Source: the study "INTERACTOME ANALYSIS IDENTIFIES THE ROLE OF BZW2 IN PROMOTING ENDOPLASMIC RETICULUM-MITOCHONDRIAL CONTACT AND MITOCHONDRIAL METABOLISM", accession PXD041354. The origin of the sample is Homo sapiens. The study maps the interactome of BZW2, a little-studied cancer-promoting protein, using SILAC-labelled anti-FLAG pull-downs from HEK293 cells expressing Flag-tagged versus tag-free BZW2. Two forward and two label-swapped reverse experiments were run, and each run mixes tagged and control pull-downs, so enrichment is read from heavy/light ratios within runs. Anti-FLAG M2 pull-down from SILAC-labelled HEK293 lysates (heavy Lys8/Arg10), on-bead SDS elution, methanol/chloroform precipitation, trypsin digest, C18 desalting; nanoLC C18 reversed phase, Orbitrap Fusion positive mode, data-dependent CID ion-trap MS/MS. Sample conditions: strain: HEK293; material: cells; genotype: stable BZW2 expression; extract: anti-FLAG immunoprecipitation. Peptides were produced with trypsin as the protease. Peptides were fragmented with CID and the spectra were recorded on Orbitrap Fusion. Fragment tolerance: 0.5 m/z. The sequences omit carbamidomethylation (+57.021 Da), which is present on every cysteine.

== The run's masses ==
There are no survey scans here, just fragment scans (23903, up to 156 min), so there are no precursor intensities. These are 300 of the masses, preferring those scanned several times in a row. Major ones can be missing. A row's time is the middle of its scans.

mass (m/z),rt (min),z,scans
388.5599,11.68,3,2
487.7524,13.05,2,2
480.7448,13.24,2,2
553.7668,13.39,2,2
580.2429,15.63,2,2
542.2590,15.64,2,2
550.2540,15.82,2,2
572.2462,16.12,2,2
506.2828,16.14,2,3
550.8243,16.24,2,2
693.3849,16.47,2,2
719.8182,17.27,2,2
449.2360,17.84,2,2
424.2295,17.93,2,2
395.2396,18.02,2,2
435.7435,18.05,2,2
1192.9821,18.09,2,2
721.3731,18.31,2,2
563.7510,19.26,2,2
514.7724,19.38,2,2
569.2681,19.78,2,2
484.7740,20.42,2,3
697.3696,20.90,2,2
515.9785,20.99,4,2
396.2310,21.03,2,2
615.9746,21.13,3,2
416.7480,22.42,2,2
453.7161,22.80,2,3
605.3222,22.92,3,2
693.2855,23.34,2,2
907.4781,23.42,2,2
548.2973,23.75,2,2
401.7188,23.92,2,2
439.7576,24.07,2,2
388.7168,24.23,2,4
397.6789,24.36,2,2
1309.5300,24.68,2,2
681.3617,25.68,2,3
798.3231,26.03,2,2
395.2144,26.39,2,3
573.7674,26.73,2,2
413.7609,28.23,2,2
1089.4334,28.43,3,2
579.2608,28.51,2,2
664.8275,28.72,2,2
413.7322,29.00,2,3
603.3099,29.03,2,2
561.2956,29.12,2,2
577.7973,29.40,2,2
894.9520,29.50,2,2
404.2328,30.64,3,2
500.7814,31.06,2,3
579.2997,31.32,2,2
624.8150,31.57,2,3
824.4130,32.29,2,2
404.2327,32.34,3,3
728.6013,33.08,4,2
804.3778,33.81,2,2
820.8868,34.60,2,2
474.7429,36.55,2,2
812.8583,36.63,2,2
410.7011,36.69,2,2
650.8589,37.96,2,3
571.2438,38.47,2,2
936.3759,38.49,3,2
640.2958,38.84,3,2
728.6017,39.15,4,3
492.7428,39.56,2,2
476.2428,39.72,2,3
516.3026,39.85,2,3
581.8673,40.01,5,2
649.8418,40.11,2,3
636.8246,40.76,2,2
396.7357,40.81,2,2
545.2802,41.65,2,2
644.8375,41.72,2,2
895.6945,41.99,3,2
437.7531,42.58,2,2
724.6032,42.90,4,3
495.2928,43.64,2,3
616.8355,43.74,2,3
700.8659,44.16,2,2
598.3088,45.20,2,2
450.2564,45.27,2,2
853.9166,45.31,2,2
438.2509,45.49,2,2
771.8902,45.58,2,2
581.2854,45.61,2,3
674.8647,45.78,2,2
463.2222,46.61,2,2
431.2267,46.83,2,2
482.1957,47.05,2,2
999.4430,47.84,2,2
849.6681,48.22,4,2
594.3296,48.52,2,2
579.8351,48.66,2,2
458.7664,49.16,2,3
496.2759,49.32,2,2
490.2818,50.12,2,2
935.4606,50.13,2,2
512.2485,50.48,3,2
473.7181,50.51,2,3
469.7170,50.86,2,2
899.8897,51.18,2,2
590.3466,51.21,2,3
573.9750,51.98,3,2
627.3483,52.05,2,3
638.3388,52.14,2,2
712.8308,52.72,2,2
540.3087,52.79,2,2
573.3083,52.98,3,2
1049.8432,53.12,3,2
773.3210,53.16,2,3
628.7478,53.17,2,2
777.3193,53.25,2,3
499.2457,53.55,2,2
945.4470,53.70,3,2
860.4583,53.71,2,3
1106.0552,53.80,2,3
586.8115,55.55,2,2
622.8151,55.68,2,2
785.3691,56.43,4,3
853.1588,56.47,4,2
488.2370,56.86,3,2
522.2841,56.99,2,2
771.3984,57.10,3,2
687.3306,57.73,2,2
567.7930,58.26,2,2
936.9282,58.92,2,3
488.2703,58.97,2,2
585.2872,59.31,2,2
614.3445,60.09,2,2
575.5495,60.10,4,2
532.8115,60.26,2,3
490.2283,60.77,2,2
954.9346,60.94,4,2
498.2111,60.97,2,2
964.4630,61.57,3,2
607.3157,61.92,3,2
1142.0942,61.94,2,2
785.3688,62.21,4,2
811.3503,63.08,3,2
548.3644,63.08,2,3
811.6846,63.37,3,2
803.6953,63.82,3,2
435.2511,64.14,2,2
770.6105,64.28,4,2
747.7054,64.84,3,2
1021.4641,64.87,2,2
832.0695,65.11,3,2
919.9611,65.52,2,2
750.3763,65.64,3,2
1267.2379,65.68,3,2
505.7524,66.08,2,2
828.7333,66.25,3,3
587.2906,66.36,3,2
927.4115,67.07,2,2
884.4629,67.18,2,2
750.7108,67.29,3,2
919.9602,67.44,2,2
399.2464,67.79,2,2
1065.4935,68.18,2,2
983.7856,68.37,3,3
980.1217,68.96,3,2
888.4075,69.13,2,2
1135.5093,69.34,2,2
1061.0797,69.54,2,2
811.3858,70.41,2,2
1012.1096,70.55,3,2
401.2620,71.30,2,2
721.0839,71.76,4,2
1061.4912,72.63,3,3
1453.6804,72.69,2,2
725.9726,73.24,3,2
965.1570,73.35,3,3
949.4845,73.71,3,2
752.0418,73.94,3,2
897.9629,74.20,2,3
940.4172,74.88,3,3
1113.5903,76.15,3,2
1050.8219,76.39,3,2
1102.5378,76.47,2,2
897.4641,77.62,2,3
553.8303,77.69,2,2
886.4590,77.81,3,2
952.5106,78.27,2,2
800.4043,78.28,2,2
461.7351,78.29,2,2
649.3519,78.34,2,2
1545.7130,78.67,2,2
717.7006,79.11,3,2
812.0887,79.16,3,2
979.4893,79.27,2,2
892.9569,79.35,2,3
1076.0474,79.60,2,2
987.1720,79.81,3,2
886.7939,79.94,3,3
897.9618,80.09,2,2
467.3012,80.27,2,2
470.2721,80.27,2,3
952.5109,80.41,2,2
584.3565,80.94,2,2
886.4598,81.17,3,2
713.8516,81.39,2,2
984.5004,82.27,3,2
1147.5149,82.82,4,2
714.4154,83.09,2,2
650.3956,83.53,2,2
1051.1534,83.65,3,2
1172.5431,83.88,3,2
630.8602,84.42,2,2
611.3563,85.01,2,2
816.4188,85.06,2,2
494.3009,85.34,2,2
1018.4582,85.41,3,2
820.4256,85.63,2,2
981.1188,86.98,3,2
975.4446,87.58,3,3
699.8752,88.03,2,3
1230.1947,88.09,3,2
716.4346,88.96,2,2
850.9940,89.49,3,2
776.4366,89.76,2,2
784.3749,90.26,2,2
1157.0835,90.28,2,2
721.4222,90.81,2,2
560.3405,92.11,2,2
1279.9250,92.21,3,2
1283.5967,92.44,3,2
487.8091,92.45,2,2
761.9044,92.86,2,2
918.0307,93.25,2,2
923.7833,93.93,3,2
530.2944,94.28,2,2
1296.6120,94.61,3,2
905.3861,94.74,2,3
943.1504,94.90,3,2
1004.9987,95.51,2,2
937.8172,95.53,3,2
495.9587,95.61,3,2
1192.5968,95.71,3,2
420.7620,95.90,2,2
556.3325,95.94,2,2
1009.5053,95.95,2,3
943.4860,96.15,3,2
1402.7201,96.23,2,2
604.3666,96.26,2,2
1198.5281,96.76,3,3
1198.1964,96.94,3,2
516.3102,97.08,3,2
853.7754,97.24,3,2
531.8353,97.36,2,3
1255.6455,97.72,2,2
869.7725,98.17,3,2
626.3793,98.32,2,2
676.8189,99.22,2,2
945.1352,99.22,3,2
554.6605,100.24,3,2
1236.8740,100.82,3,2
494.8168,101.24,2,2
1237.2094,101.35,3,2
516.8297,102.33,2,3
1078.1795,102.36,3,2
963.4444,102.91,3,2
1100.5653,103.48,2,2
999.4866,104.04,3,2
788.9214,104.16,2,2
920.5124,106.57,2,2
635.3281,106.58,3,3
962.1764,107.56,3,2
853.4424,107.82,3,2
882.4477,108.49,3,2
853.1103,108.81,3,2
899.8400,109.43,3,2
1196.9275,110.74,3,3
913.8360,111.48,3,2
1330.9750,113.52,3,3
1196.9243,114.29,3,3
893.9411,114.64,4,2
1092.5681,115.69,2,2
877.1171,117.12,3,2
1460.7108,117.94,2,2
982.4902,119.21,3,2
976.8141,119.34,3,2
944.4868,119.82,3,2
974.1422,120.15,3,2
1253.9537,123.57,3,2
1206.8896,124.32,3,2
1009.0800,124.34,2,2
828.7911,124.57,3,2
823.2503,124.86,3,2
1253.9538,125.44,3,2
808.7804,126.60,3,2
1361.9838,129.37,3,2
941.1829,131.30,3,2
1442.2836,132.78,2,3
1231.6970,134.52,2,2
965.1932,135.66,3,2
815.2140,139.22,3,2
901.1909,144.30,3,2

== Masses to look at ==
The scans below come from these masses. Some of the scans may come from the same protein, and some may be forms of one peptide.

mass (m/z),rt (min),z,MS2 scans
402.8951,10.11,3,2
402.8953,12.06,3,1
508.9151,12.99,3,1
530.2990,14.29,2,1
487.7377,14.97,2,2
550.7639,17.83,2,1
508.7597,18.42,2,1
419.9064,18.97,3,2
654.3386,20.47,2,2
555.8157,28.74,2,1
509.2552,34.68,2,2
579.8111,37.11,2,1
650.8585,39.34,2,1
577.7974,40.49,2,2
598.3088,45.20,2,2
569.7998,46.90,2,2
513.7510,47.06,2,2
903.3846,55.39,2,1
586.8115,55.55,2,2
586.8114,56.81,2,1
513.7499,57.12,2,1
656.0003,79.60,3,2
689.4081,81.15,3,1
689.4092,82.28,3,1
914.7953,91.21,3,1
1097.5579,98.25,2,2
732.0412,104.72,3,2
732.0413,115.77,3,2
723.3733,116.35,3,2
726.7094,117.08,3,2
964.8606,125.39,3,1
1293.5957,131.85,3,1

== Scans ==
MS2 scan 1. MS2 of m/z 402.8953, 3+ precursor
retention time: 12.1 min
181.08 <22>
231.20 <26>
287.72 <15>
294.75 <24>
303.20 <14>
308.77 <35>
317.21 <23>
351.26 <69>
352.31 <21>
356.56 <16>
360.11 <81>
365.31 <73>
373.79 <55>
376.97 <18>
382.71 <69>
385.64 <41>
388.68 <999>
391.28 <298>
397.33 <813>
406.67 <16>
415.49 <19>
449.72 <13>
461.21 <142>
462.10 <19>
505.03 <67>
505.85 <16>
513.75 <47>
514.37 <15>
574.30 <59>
Possible identities:
1) [Carbamyl]-HQKPVLTGQR (0.85)
From: eIF5-mimic protein 1 (BZW2, Q9Y6E2)
Ion assignments:
ion	m/z
y4	461.21
y3	360.11
y5	574.30
b6++	373.79
y9++	513.75
y7++	385.64
y4++	231.20
b5++	317.21
b1	181.08
y4 iso1	462.10

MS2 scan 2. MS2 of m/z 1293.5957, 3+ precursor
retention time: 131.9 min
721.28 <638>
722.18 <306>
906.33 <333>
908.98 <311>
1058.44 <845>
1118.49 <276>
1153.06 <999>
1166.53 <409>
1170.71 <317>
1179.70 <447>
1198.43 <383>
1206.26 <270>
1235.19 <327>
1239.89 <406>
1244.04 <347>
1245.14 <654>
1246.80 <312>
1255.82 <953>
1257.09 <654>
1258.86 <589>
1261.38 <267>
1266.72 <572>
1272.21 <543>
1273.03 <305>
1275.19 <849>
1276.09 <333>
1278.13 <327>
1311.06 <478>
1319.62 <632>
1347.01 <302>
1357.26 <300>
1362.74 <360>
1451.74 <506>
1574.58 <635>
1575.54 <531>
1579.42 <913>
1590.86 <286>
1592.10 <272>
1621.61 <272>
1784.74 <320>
Possible identities:
1) DKVSLTCM[Oxidation]ITDFFPEDITVEWQWNGQPAENYK selected as M+1 (0.85)
Ion assignments:
ion	m/z
b26++	1579.42
y6	721.28
b13	1574.58
b13 iso1	1575.54
b20++	1179.70
y8	906.33
b30++	1784.74
y6 iso1	722.18
y22++	1357.26
y10	1206.26

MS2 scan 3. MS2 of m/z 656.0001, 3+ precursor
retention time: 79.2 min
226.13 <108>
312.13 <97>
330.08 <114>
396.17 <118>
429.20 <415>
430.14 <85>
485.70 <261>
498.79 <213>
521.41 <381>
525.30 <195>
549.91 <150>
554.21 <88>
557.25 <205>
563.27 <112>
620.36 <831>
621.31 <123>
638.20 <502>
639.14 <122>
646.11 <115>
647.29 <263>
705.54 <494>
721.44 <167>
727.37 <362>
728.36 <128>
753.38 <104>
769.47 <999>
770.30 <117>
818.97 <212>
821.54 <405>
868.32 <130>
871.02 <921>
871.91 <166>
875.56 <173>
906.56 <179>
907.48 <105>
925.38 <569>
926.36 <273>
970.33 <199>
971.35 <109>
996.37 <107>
Possible identities:
1) DTLVQGLNEAGDDLEAVAK[Label:13C(6)15N(2)] (0.99)
From: eIF5-mimic protein 1 (BZW2, Q9Y6E2)
Ion assignments:
ion	m/z
y15++	769.47
b17++	871.02
y12++	620.36
y9	925.38
y6	638.20
y14++	705.54
b4	429.20
b16++	821.54
b10++	521.41
b7	727.37
y9 iso1	926.36
b9++	485.70
y10++	498.79
y16++	818.97
b5	557.25
b9	970.33
y5	525.30
b18++	906.56
y17++	875.56
b14++	721.44
b11++	549.91
y8	868.32
b7 iso1	728.36
y6 iso1	639.14
y4	396.17
b3	330.08
y11++	563.27
b9 iso1	971.35
y2	226.13
y10	996.37
y7	753.38
b3-H2O	312.13
y11-H2O++	554.21
b4 iso1	430.14

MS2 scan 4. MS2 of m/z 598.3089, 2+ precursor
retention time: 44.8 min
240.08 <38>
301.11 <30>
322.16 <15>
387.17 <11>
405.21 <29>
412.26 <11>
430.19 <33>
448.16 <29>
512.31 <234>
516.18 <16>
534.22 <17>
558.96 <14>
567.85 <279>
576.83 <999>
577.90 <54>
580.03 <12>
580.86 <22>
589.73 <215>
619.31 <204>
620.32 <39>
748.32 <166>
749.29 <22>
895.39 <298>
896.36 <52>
Possible identities:
1) [Carbamyl]-EKFEPTVFR (0.85)
From: eIF5-mimic protein 1 (BZW2, Q9Y6E2)
Ion assignments:
ion	m/z
y7	895.39
y8++	512.31
y5	619.31
y6	748.32
y7 iso1	896.36
y5 iso1	620.32
b3-H2O	430.19
b2	301.11
b3	448.16
y6 iso1	749.29
y2	322.16

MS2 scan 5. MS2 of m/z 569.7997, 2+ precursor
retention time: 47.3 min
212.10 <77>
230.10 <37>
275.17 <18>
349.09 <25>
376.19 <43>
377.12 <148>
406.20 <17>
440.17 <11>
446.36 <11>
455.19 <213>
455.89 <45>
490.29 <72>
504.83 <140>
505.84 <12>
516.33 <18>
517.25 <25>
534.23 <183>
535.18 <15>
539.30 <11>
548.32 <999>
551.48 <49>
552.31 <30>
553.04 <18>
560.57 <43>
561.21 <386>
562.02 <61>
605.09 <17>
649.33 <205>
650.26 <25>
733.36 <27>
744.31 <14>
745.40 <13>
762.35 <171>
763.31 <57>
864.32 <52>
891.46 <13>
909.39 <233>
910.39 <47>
Possible identities:
1) [Carbamyl]-SVFLDQMKK (0.90)
From: eIF5-mimic protein 1 (BZW2, Q9Y6E2)
Ion assignments:
ion	m/z
p-H2O++	561.21
y7	909.39
y7++	455.19
y5	649.33
y4	534.23
y6	762.35
b3	377.12
y8++	504.83
b2-H2O	212.10
b4	490.29
y6 iso1	763.31
b7	864.32
y7 iso1	910.39
b2	230.10
b6	733.36
a3	349.09
y4-NH3	517.25
y5 iso1	650.26
y2	275.17
y3	406.20
y4 iso1	535.18
y6-H2O	744.31
y7-H2O	891.46

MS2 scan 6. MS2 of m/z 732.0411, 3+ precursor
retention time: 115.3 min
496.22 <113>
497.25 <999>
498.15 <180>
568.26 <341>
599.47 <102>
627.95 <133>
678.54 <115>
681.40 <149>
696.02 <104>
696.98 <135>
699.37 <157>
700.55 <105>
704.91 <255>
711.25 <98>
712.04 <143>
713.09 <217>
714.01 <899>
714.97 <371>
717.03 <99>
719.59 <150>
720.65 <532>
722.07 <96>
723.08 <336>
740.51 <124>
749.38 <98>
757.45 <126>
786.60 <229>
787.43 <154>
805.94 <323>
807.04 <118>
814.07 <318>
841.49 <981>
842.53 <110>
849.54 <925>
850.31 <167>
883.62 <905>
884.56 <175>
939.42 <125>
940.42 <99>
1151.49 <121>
Possible identities:
1) YADTLFDILVAGSM[Oxidation]LAPGGTR[Label:13C(6)15N(4)] (0.90)
From: eIF5-mimic protein 1 (BZW2, Q9Y6E2)
Ion assignments:
ion	m/z
y5	497.25
b16++	849.54
y6	568.26
b15++	814.07
y5 iso1	498.15
y7	681.40
b14++	757.45
b8	939.42
b10	1151.49
b6	711.25

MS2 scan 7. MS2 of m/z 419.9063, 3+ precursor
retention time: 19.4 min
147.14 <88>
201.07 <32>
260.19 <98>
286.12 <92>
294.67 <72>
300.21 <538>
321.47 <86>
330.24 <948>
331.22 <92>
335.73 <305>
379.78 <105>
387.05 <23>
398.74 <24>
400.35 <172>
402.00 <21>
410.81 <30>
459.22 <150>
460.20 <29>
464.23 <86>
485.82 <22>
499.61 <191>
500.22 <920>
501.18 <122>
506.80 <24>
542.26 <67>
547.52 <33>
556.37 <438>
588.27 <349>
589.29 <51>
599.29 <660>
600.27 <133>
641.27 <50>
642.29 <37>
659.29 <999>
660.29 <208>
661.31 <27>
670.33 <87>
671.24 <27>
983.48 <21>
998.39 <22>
Possible identities:
1) KEELVAEQALK (0.90)
2) KEELVAEQAIK (0.10)
The sequence fits with Ile and with Leu.
From: eIF5-mimic protein 1 (BZW2, Q9Y6E2) (or a close relative)
Ion assignments, assuming the first:
ion	m/z
y6	659.29
y6++	330.24
b4	500.22
b5	599.29
b5++	300.21
b10++	556.37
y5	588.27
b6++	335.73
y6 iso1	660.29
b9++	499.61
b7++	400.35
y4	459.22
b5 iso1	600.27
b4 iso1	501.18
y7++	379.78
y2	260.19
y3	331.22
y5-NH3++ or y5-H2O++	286.12
y1	147.14
b6	670.33
b8++	464.23
y5++	294.67
y5 iso1	589.29
y6-H2O	641.27
y4 iso1	460.20
b6 iso1	671.24
b3	387.05
b9	998.39
y9-NH3	983.48

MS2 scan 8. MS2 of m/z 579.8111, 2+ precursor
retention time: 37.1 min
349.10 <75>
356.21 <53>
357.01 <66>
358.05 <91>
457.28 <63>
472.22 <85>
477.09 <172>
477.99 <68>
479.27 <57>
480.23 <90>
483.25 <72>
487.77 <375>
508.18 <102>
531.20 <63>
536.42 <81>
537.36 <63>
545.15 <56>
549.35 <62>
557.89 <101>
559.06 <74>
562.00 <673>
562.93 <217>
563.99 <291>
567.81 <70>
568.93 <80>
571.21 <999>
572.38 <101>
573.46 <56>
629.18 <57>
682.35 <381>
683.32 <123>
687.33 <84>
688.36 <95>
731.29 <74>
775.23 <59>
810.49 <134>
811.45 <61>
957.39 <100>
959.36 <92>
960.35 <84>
Possible identities:
1) NSFQPISSLR[Label:13C(6)15N(4)] (0.65)
From: RNA-binding protein 10 (RBM10, P98175), if the peptide is right
Ion assignments:
ion	m/z
p-H2O++	571.21
y6	682.35
b4	477.09
y7	810.49
y6 iso1	683.32
b9-NH3 or y8	957.39
y4	472.22
b6	687.33
b3	349.10
b4 iso1	477.99
y7 iso1	811.45
y8++	479.27

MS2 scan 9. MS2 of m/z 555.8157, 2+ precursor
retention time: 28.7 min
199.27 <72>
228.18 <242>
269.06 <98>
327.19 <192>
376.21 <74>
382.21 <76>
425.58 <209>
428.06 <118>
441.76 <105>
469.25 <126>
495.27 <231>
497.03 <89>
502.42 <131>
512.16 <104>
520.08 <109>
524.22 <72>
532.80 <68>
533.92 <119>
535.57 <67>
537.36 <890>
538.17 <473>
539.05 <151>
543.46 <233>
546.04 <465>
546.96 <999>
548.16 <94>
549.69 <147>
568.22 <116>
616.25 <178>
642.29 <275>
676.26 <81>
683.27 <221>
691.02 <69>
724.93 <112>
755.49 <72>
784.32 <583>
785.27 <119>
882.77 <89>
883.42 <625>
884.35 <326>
Possible identities:
1) LNVTDSVINK[Label:13C(6)15N(2)] (0.95)
From: Serine/threonine-protein kinase RIO1 (RIOK1, Q9BRS2)
Ion assignments:
ion	m/z
p-H2O++	546.96
y8	883.42
y7	784.32
y8 iso1	884.35
b2	228.18
y6	683.27
b3	327.19
y7 iso1	785.27
b4	428.06
y5	568.22
y2	269.06
y3	382.21

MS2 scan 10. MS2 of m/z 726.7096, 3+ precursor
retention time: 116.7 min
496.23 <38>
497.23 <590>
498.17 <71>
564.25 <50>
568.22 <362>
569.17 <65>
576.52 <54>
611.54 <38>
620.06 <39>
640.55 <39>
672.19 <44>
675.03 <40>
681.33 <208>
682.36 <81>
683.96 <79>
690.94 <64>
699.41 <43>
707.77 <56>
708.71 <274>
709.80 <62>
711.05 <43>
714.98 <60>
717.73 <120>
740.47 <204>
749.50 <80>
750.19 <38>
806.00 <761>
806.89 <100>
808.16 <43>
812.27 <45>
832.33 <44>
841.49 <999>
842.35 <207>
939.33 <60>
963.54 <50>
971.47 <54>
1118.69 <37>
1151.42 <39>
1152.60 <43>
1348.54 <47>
Relative to scan 6, this peptide measures about 15.99 Da lighter. The peaks in common include that scan's b8, b10, y5, y6 and y7. Moved by the same mass, divided by the ion's charge: scan 6's b14++ to 749.50, b15++ to 806.00, b16++ to 841.49.
Possible identities:
1) YADTLFDILVAGSMLAPGGTR[Label:13C(6)15N(4)] (0.90)
From: eIF5-mimic protein 1 (BZW2, Q9Y6E2)
Ion assignments:
ion	m/z
b16++	841.49
b15++	806.00
y5	497.23
y6	568.22
y7	681.33
b14-H2O++	740.47
y7 iso1	682.36
b14++	749.50
b13++	683.96
y5 iso1	498.17
y6 iso1	569.17
b8	939.33
y19-H2O++	963.54
b5	564.25
y8	812.27
b16-H2O++	832.33
b10	1151.42

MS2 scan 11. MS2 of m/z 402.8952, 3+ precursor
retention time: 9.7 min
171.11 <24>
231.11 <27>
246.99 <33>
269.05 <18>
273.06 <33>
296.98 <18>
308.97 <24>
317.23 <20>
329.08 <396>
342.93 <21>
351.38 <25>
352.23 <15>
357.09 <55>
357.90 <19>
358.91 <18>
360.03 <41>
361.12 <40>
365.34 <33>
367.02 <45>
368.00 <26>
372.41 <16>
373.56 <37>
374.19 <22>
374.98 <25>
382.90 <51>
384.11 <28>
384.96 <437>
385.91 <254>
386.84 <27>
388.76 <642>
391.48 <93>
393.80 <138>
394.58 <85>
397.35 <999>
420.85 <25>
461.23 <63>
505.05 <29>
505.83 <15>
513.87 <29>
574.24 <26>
The same precursor as scan 1, but 2 min earlier. Shared peaks include scan 1's y3, y4, y5 and y9++.
Possible identities:
1) [Carbamyl]-HQKPVLTGQR (0.85)
From: eIF5-mimic protein 1 (BZW2, Q9Y6E2)
Ion assignments:
ion	m/z
y4	461.23
y3	360.03
y9++	513.87
y5	574.24
b2	308.97

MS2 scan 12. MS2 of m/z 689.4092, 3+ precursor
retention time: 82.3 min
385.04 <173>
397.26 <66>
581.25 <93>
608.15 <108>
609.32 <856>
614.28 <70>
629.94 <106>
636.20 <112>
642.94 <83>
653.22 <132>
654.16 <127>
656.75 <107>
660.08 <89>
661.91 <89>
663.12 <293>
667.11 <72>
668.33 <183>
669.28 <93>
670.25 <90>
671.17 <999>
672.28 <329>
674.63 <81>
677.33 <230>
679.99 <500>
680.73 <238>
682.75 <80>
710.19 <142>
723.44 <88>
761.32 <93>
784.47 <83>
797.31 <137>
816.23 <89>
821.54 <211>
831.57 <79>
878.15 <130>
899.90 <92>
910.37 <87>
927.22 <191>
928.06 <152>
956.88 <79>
Possible identities:
1) IVVLFYK[Label:13C(6)15N(2)]ADVLSEEAILK[Label:13C(6)15N(2)] (0.90)
From: eIF5-mimic protein 1 (BZW2, Q9Y6E2)
Ion assignments:
ion	m/z
y14++	821.54
y6	710.19
y7	797.31
y15++	878.15
y5	581.25
b16++	899.90
y8	910.37
b17++	956.88
a4	397.26

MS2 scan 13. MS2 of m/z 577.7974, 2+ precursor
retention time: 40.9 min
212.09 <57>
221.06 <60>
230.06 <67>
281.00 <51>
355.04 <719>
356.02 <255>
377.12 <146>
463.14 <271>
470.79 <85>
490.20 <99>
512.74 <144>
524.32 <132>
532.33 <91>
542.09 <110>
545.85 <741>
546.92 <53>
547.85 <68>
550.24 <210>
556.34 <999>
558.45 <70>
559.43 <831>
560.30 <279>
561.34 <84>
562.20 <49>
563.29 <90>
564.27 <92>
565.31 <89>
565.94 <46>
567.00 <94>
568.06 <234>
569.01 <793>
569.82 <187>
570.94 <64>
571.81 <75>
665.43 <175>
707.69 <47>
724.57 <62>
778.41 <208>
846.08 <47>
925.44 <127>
Compared with scan 5, this peptide measures about 16.00 Da heavier. The peaks in common include scan 5's b2, b3 and b4. Shifted by that mass, divided by the ion's charge: scan 5's y4 to 550.24, y5 to 665.43, y6 to 778.41, y7 to 925.44, y7++ to 463.14.
Possible identities:
1) [Carbamyl]-SVFLDQM[Oxidation]KK (0.85)
From: eIF5-mimic protein 1 (BZW2, Q9Y6E2)
Ion assignments:
ion	m/z
p-H2O++	569.01
y7++	463.14
y4	550.24
y6	778.41
y5	665.43
b3	377.12
y8++	512.74
y7	925.44
b4	490.20
b2	230.06
b2-H2O	212.09

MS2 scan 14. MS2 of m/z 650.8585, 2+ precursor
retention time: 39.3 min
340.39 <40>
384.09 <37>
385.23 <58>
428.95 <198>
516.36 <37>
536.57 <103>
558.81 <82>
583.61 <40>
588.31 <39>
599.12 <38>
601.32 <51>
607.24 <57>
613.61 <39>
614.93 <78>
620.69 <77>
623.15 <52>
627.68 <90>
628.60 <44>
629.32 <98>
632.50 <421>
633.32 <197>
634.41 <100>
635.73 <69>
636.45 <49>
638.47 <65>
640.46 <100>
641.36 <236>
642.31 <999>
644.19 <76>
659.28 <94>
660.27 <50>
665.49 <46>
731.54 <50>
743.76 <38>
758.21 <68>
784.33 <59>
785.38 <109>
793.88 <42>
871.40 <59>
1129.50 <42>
Possible identities:
1) [Carbamyl]-KEELVAEQALK (0.80)
2) [Carbamyl]-KEELVAEQAIK (0.05)
The sequence fits with Ile and with Leu.
From: eIF5-mimic protein 1 (BZW2, Q9Y6E2) (or a close relative)
Ion assignments, assuming the first:
ion	m/z
y6-H2O	641.36
y6	659.28
y7	758.21
y8	871.40
y6 iso1	660.27
y10	1129.50
y5	588.31

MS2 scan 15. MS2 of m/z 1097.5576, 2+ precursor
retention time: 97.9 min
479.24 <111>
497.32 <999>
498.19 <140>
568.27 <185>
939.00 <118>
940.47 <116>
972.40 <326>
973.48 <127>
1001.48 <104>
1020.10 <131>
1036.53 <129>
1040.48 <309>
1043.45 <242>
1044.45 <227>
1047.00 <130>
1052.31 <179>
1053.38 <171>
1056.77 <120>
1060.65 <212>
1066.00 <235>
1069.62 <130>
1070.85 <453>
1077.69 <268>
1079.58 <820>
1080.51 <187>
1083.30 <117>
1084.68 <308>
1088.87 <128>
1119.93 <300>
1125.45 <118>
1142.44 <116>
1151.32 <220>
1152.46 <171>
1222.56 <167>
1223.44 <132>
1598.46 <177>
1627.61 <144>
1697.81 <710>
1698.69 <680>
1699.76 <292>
Possible identities:
1) YADTLFDILVAGSM[Oxidation]LAPGGTR[Label:13C(6)15N(4)] (0.90)
From: eIF5-mimic protein 1 (BZW2, Q9Y6E2)
Ion assignments:
ion	m/z
y5	497.32
b16	1697.81
b16 iso1	1698.69
y10	972.40
y11	1043.45
y6	568.27
b9	1052.31
b11	1222.56
y5 iso1	498.19
b11 iso1	1223.44
y10 iso1	973.48
y12-NH3	1125.45
y12	1142.44
y5-H2O	479.24

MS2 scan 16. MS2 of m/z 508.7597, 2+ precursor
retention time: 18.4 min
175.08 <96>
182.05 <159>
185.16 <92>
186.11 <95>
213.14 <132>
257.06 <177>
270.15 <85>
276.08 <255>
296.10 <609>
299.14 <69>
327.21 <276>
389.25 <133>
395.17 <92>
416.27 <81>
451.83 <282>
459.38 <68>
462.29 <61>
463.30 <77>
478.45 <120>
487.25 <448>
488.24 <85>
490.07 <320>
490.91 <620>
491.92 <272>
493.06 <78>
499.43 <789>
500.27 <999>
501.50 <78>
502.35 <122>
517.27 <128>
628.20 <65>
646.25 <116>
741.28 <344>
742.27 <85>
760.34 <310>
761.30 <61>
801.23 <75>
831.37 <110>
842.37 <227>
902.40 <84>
Possible identities:
1) SSTLNTHTR (0.98)
From: Fez family zinc finger protein 1 (FEZF1, A0PJY2)
Ion assignments:
ion	m/z
p-H2O++	499.43
y6 or b7	741.28
b3 or y2	276.08
y7 or b8	842.37
b4	389.25
b2 or y1	175.08
y3-H2O	395.17
y5	628.20

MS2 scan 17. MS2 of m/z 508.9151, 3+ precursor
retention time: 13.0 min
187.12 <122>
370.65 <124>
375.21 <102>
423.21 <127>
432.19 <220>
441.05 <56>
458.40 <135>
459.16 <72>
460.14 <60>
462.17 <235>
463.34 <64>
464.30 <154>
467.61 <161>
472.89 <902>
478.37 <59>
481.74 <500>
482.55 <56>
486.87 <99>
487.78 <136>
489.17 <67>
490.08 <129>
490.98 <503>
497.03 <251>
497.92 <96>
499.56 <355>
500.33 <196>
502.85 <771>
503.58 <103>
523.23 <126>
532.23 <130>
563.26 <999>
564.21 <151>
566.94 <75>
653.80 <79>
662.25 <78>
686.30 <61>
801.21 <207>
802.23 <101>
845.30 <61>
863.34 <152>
Possible identities:
1) M[Oxidation]AEKDANSVTSSLR (0.99)
From: eIF5-mimic protein 1 (BZW2, Q9Y6E2)
Ion assignments:
ion	m/z
y5	563.26
b9-H2O++	472.89
p-H2O+++	502.85
b9++	481.74
y4	462.17
y8++ or b8++	432.19
y9++	467.61
b8 or y8	863.34
y5 iso1	564.21
b10++	532.23
b8-H2O++ or y8-H2O++	423.21
b10-H2O++	523.23
y3	375.21
y12++	653.80
b11-H2O++	566.94
y4 iso1	463.34

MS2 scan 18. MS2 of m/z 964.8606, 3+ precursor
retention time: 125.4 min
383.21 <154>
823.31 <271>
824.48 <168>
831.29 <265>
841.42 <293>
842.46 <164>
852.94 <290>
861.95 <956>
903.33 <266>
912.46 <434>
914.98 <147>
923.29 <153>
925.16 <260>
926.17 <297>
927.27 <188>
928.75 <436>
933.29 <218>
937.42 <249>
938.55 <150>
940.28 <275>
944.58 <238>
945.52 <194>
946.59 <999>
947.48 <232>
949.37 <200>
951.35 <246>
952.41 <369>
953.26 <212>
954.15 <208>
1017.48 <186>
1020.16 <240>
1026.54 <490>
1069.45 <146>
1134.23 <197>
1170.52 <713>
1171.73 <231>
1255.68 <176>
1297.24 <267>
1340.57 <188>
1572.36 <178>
Possible identities:
1) EVVEAVTIVETPPMVVVGIVGYVETPR[Label:13C(6)15N(4)] (0.60)
From: Large ribosomal subunit protein uL3 (RPL3, P39023), if the peptide is right
Ion assignments:
ion	m/z
y16++	861.95
b11	1170.52
y19++	1026.54
y17++	912.46
b8	841.42
y16-H2O++	852.94
b9	940.28
b8-H2O	823.31
b25-H2O++	1297.24
y7	831.29
y19-H2O++	1017.48
b24++	1255.68
b8-H2O iso1	824.48
b8 iso1	842.46
y3	383.21
b10	1069.45

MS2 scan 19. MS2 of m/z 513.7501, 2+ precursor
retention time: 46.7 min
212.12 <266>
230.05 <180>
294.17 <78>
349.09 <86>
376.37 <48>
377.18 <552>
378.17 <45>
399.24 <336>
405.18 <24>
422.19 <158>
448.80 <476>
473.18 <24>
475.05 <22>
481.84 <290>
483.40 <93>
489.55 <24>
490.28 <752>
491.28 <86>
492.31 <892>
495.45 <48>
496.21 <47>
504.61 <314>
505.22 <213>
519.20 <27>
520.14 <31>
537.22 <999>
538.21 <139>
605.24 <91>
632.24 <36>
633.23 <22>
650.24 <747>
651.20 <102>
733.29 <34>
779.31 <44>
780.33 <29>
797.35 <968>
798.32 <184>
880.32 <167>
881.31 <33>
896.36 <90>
Against scan 13, the neutral mass is about 128.09 Da lighter. Shared peaks include scan 13's b2, b3 and b4. Moved by the same mass, divided by the ion's charge: scan 13's y4 to 422.19 (y3 here), y5 to 537.22 (y4 here), y6 to 650.24 (y5 here), y7 to 797.35 (y6 here), y7++ to 399.24 (y6++ here).
Possible identities:
1) [Carbamyl]-SVFLDQM[Oxidation]K (0.90)
From: eIF5-mimic protein 1 (BZW2, Q9Y6E2)
Ion assignments:
ion	m/z
y4	537.22
y6	797.35
b4	490.28
y5	650.24
b3	377.18
y7++	448.80
y6++	399.24
p-H2O++	504.61
b2-H2O	212.12
y6 iso1	798.32
b2	230.05
b7	880.32
y3	422.19
y4 iso1	538.21
y5 iso1	651.20
b5	605.24
y7	896.36
b4 iso1	491.28
a3	349.09
y2	294.17
b3 iso1	378.17
y6-H2O	779.31
y5-H2O	632.24
b6	733.29
b7 iso1	881.31
y4-NH3	520.14
y4-H2O	519.20
y3-NH3	405.18
b4-NH3	473.18

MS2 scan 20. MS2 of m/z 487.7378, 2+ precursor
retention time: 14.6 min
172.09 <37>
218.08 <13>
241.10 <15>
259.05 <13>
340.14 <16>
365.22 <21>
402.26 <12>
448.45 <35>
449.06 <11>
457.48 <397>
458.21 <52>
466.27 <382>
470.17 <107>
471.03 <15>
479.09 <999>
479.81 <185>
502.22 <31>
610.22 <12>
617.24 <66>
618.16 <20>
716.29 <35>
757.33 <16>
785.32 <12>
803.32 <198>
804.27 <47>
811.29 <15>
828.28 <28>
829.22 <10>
Possible identities:
1) [Carbamyl]-QSVDHFAK (0.85)
From: eIF5-mimic protein 1 (BZW2, Q9Y6E2)
Ion assignments:
ion	m/z
p-H2O++	479.09
y7	803.32
y5	617.24
y7 iso1	804.27
b1	172.09
y6	716.29
y4	502.22
b7	828.28
y3	365.22
y5 iso1	618.16
b3-H2O	340.14
b2	259.05
y2	218.08
b5	610.22
b7 iso1	829.22

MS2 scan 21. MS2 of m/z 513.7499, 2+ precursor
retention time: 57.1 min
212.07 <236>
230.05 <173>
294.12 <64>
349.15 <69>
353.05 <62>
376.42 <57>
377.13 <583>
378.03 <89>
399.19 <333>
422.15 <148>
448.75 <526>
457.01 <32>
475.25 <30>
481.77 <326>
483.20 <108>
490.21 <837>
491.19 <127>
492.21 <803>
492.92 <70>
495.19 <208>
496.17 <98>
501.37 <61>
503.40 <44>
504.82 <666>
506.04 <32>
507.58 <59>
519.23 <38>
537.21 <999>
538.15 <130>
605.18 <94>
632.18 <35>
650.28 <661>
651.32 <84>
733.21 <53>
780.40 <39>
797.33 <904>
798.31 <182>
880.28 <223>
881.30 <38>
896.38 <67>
The same precursor as scan 19, but 10 min later. Recurring here: that scan's y2, y3, y4, y5, y6, y6++, y7 and y7++.
Possible identities:
1) [Carbamyl]-SVFLDQM[Oxidation]K (0.90)
From: eIF5-mimic protein 1 (BZW2, Q9Y6E2)
Ion assignments:
ion	m/z
y4	537.21
y6	797.33
b4	490.21
p-H2O++	504.82
y5	650.28
b3	377.13
y7++	448.75
y6++	399.19
b2-H2O	212.07
b7	880.28
y6 iso1	798.31
b2	230.05
y3	422.15
y4 iso1	538.15
b4 iso1	491.19
b5	605.18
b3 iso1	378.03
y5 iso1	651.32
a3	349.15
y7	896.38
y2	294.12
b6	733.21
y6-NH3	780.40
b7 iso1	881.30
y4-H2O	519.23
y5-H2O	632.18

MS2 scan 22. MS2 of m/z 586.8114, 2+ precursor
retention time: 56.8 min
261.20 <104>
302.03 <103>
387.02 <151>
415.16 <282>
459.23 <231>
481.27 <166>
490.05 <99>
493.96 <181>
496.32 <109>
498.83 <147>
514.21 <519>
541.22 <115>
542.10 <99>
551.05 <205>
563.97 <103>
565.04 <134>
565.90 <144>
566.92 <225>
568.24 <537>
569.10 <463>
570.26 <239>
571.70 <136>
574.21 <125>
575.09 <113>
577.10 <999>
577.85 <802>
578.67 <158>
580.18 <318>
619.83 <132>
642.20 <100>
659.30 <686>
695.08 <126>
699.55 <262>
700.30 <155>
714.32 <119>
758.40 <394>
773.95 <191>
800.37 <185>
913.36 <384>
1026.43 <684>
Compared with scan 7, the neutral mass is about 85.09 Da lighter. The peaks in common include scan 7's y4 and y6. Shifted by that mass: that scan's b3 to 302.03 (b2 here), b4 to 415.16 (b3 here), b5 to 514.21 (b4 here), b9 to 913.36 (b8 here).
Possible identities:
1) [Carbamyl]-EELVAEQALK (0.80)
2) [Carbamyl]-EELVAEQAIK (0.05)
The sequence fits with Ile and with Leu.
From: eIF5-mimic protein 1 (BZW2, Q9Y6E2) (or a close relative)
Ion assignments, assuming the first:
ion	m/z
y6	659.30
b9	1026.43
b4	514.21
y7	758.40
b8	913.36
b3	415.16
y4	459.23
b6	714.32
b2	302.03

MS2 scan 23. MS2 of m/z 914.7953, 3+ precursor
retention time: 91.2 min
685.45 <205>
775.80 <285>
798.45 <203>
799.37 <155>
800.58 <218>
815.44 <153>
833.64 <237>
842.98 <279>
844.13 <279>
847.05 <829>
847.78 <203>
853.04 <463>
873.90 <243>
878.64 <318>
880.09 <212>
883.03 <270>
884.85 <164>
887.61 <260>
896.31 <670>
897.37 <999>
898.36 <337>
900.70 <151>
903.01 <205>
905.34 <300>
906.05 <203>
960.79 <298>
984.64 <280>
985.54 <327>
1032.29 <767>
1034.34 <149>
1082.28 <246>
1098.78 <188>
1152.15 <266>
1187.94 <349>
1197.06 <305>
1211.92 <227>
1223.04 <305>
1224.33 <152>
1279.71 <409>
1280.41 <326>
Possible identities:
1) VVLDGEEVQIDILDTAGQEDYAAIR[Label:13C(6)15N(4)] (0.55)
From: Ras-related protein Ral-A (RALA, P11233) (or a close relative), if the peptide is right
Ion assignments:
ion	m/z
y7	847.05
y9	1032.29
b24++	1279.71
b22++	1187.94
b23++	1223.04
b21++	1152.15
y16++	887.61
b10	1082.28

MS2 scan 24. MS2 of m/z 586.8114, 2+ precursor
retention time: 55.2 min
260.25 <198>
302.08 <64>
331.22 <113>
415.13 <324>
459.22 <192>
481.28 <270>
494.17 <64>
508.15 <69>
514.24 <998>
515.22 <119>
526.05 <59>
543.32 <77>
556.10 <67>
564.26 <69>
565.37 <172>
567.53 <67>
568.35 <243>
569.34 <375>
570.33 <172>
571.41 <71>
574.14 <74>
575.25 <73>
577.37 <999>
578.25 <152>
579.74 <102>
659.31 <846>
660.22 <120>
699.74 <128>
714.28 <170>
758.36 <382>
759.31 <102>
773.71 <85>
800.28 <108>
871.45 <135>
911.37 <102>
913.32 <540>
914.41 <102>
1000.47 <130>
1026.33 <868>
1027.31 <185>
Against scan 7, this peptide measures about 85.09 Da lighter. The peaks in common include scan 7's y2, y3, y4 and y6. Shifted by that mass: that scan's b3 to 302.08 (b2 here), b4 to 415.13 (b3 here), b5 to 514.24 (b4 here), b9 to 913.32 (b8 here).
Possible identities:
1) [Carbamyl]-EELVAEQALK (0.80)
2) [Carbamyl]-EELVAEQAIK (0.05)
The sequence fits with Ile and with Leu.
From: eIF5-mimic protein 1 (BZW2, Q9Y6E2) (or a close relative)
Ion assignments, assuming the first:
ion	m/z
p-H2O++	577.37
b4	514.24
b9	1026.33
y6	659.31
b8	913.32
y7	758.36
b3	415.13
y2	260.25
y4	459.22
b9 iso1	1027.31
b6	714.28
y8	871.45
y9	1000.47
y6 iso1	660.22
b4 iso1	515.22
y3	331.22
y7 iso1	759.31
b8 iso1	914.41
b2	302.08

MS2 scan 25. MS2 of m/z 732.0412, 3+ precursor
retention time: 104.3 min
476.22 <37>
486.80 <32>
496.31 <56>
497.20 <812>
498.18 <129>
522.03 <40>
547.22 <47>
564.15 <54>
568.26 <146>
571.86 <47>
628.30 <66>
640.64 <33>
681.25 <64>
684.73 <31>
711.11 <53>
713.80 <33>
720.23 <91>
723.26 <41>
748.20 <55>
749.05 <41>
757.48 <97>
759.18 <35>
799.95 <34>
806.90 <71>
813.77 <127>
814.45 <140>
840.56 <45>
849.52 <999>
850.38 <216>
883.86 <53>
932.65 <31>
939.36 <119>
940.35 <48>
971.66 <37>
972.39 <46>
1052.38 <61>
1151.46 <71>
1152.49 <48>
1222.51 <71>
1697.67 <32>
Same precursor as scan 6, but 11 min earlier. Shared peaks include that scan's b8, b10, b14++, b15++, b16++, y5, y6 and y7.
Possible identities:
1) YADTLFDILVAGSM[Oxidation]LAPGGTR[Label:13C(6)15N(4)] (0.99)
From: eIF5-mimic protein 1 (BZW2, Q9Y6E2)
Ion assignments:
ion	m/z
b16++	849.52
y5	497.20
y6	568.26
y5 iso1	498.18
b15++	813.77
b8	939.36
b14++	757.48
b10	1151.46
b11	1222.51
y16-H2O++	806.90
y13++	628.30
y7	681.25
b9	1052.38
b14-H2O++	748.20
b5	564.15
b6	711.11
b8 iso1	940.35
b10 iso1	1152.49
y12++	571.86
y10	972.39
y11++	522.03
y10++	486.80
b16	1697.67
y14++	684.73

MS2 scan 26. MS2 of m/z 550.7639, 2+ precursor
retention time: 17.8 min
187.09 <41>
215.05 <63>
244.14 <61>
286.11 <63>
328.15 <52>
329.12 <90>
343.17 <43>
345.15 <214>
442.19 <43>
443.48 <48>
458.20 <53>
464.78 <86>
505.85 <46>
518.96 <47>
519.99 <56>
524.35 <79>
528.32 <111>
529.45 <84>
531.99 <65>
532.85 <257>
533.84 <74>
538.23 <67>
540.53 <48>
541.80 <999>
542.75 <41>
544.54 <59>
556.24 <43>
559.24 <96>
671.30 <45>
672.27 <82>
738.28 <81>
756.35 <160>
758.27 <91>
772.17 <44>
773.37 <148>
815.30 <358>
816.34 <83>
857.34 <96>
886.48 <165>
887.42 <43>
Possible identities:
1) DGLGSDNIGSR[Label:13C(6)15N(4)] (0.99)
From: RNA-binding protein 10 (RBM10, P98175)
Ion assignments:
ion	m/z
p-H2O++	541.80
y8	815.30
y7	758.27
y3	329.12
y9++	464.78
y8 iso1	816.34
y5-H2O	538.23
b3	286.11
y6	671.30
b8	772.17
y4	442.19
b4	343.17
y5	556.24

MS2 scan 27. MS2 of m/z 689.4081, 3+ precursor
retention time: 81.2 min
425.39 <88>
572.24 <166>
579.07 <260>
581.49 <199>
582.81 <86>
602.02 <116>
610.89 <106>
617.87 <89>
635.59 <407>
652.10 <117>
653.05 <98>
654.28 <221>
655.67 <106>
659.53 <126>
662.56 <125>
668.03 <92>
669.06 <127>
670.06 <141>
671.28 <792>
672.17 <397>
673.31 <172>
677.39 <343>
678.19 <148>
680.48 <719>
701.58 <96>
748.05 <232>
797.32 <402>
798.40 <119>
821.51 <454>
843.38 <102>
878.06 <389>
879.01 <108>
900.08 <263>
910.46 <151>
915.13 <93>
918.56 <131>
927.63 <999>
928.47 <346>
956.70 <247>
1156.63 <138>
Same precursor as scan 12. The peaks in common include scan 12's b16++, b17++, y5, y7, y8, y14++ and y15++.
Possible identities:
1) IVVLFYK[Label:13C(6)15N(2)]ADVLSEEAILK[Label:13C(6)15N(2)] (0.99)
From: eIF5-mimic protein 1 (BZW2, Q9Y6E2)
Ion assignments:
ion	m/z
y16++	927.63
y14++	821.51
b11++	635.59
y7	797.32
y15++	878.06
b16++	900.08
b10++	579.07
b17++	956.70
y13++	748.05
y5	581.49
b5	572.24
y8	910.46
b12-H2O++	670.06
b10	1156.63
y7 iso1	798.40
b15++	843.38
b4	425.39

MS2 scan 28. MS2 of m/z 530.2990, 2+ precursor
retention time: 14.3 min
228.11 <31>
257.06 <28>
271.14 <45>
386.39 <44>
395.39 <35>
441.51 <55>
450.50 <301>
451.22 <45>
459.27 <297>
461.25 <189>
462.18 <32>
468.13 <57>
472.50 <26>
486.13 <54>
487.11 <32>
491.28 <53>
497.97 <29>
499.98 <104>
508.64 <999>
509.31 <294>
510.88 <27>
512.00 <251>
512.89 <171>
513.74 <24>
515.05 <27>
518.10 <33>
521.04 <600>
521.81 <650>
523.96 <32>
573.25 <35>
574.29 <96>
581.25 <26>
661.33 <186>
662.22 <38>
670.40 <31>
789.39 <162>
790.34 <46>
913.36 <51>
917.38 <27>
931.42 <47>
Possible identities:
1) [Carbamyl]-VQQSLGTRK (0.90)
From: eIF5-mimic protein 1 (BZW2, Q9Y6E2)
Ion assignments:
ion	m/z
p-H2O++	521.04
y8++	459.27
y4	461.25
y6	661.33
y7	789.39
y5	574.29
b4-H2O	468.13
b4	486.13
b8	913.36
y7 iso1	790.34
b2	271.14
y6 iso1	662.22
y4 iso1	462.18
y8	917.38
b5-H2O	581.25

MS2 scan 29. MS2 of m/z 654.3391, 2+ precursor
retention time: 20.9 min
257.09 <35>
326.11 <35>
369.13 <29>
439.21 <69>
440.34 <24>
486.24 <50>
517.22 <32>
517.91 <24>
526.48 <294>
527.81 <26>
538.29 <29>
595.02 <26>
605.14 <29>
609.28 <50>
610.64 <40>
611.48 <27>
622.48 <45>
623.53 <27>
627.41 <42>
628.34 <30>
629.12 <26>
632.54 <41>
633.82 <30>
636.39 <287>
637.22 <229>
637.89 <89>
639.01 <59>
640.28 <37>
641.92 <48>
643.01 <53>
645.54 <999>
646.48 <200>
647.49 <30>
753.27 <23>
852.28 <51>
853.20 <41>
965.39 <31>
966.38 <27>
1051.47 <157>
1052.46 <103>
Possible identities:
1) QQPDTEAVLNGK[Label:13C(6)15N(2)] (0.65)
From: Methylosome subunit pICln (CLNS1A, P54105), if the peptide is right
Ion assignments:
ion	m/z
p-H2O++	645.54
y10++	526.48
y10	1051.47
y10 iso1	1052.46
y4	439.21
b8-NH3	852.28
y6	609.28
b2	257.09
b9-NH3	965.39
y5	538.29
y4 iso1	440.34
b7-NH3	753.27

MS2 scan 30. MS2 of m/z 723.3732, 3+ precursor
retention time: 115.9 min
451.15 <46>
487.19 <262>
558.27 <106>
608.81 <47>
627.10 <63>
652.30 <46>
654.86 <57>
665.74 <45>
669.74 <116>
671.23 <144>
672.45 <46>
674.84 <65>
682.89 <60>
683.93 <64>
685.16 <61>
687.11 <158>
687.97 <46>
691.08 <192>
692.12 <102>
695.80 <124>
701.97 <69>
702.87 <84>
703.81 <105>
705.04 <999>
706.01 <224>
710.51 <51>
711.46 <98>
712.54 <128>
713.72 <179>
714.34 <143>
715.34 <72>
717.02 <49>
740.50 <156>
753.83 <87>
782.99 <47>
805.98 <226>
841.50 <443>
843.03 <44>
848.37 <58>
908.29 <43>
Compared with scan 10, the neutral mass is about 10.01 Da lighter. Shared peaks include that scan's b13++, b15++ and b16++. Shifted by that mass: that scan's y5 to 487.19, y6 to 558.27, y7 to 671.23.
Possible identities:
1) YADTLFDILVAGSMLAPGGTR (0.90)
From: eIF5-mimic protein 1 (BZW2, Q9Y6E2)
Ion assignments:
ion	m/z
b16++	841.50
y5	487.19
b15++	805.98
b14-H2O++	740.50
y7	671.23
y6	558.27
b6	711.46
b13++	683.93
b4	451.15

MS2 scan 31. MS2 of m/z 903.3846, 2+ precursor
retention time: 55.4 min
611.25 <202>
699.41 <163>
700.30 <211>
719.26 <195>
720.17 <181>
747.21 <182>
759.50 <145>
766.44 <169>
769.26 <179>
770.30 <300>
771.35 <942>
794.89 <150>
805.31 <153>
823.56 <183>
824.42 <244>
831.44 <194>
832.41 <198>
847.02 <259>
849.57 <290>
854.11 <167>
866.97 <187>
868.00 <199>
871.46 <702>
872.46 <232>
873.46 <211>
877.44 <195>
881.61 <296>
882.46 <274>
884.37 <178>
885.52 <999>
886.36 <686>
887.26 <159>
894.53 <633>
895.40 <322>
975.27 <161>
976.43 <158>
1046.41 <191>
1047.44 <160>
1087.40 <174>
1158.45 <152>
Possible identities: unassigned

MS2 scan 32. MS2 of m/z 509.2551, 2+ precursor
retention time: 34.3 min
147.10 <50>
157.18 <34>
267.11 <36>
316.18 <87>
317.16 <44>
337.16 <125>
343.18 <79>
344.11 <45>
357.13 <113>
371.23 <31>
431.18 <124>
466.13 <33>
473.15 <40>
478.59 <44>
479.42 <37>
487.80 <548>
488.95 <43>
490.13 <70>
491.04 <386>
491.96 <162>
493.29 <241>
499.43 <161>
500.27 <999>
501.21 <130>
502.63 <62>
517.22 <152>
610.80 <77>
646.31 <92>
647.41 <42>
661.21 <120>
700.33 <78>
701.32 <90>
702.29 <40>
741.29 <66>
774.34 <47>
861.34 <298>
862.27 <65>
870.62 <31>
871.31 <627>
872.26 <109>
Possible identities:
1) [Carbamyl]-LSQECPIK (0.90)
From: eIF5-mimic protein 1 (BZW2, Q9Y6E2)
Ion assignments:
ion	m/z
p-H2O++	500.27
b7	871.31
y7	861.34
y4	517.22
y7++	431.18
b5	661.21
y3	357.13
b7 iso1	872.26
y5	646.31
b6-NH3	741.29
y7 iso1	862.27
y1	147.10
y6	774.34
y5 iso1	647.41
a4	473.15
b1	157.18

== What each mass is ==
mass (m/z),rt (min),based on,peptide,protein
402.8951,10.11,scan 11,[Carbamyl]-HQKPVLTGQR,BZW2
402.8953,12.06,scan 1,[Carbamyl]-HQKPVLTGQR,BZW2
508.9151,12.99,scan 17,M[Oxidation]AEKDANSVTSSLR,BZW2
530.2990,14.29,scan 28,[Carbamyl]-VQQSLGTRK,BZW2
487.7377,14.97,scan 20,[Carbamyl]-QSVDHFAK,BZW2
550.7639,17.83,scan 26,DGLGSDNIGSR[Label:13C(6)15N(4)],RBM10
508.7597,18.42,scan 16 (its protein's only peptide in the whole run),SSTLNTHTR,FEZF1 (rests on one peptide)
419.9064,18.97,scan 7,KEELVAEQALK,BZW2 (or a close relative)
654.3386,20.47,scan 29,QQPDTEAVLNGK[Label:13C(6)15N(2)] (uncertain),"CLNS1A, if the peptide is right"
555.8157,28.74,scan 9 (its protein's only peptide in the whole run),LNVTDSVINK[Label:13C(6)15N(2)],RIOK1 (rests on one peptide)
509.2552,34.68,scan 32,[Carbamyl]-LSQECPIK,BZW2
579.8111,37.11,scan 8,NSFQPISSLR[Label:13C(6)15N(4)] (uncertain),"RBM10, if the peptide is right"
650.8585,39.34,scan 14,[Carbamyl]-KEELVAEQALK (I or L uncertain),BZW2 (or a close relative)
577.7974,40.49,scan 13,[Carbamyl]-SVFLDQM[Oxidation]KK,BZW2
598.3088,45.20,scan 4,[Carbamyl]-EKFEPTVFR,BZW2
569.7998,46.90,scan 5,[Carbamyl]-SVFLDQMKK,BZW2
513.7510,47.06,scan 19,[Carbamyl]-SVFLDQM[Oxidation]K,BZW2
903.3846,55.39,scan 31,not assigned,-
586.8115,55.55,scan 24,[Carbamyl]-EELVAEQALK (I or L uncertain),BZW2 (or a close relative)
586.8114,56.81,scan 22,[Carbamyl]-EELVAEQALK (I or L uncertain),BZW2 (or a close relative)
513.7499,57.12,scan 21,[Carbamyl]-SVFLDQM[Oxidation]K,BZW2
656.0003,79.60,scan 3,DTLVQGLNEAGDDLEAVAK[Label:13C(6)15N(2)],BZW2
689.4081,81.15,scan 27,IVVLFYK[Label:13C(6)15N(2)]ADVLSEEAILK[Label:13C(6)15N(2)],BZW2
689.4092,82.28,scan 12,IVVLFYK[Label:13C(6)15N(2)]ADVLSEEAILK[Label:13C(6)15N(2)],BZW2
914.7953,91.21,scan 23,VVLDGEEVQIDILDTAGQEDYAAIR[Label:13C(6)15N(4)] (uncertain),"RALA (or a close relative), if the peptide is right"
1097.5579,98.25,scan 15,YADTLFDILVAGSM[Oxidation]LAPGGTR[Label:13C(6)15N(4)],BZW2
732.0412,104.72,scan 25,YADTLFDILVAGSM[Oxidation]LAPGGTR[Label:13C(6)15N(4)],BZW2
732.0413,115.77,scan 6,YADTLFDILVAGSM[Oxidation]LAPGGTR[Label:13C(6)15N(4)],BZW2
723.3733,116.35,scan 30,YADTLFDILVAGSMLAPGGTR,BZW2
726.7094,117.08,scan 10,YADTLFDILVAGSMLAPGGTR[Label:13C(6)15N(4)],BZW2
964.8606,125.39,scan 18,EVVEAVTIVETPPMVVVGIVGYVETPR[Label:13C(6)15N(4)] (uncertain),"RPL3, if the peptide is right"
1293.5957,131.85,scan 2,DKVSLTCM[Oxidation]ITDFFPEDITVEWQWNGQPAENYK selected as M+1,-

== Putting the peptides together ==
- Scans 1, 3, 4, 5, 6, 7, 10, 11, 12, 13, 14, 15, 17, 19, 20, 21, 22, 24, 25, 27, 28, 30 and 32: 13 peptides of eIF5-mimic protein 1 (BZW2, Q9Y6E2). These scans cover residues 4-13, 23-50, 64-84, 195-208, 225-232, 248-256, 266-273, 310-320, 363-380 and 392-400 of its 419 residues. 2 of the peptides could also come from a close relative.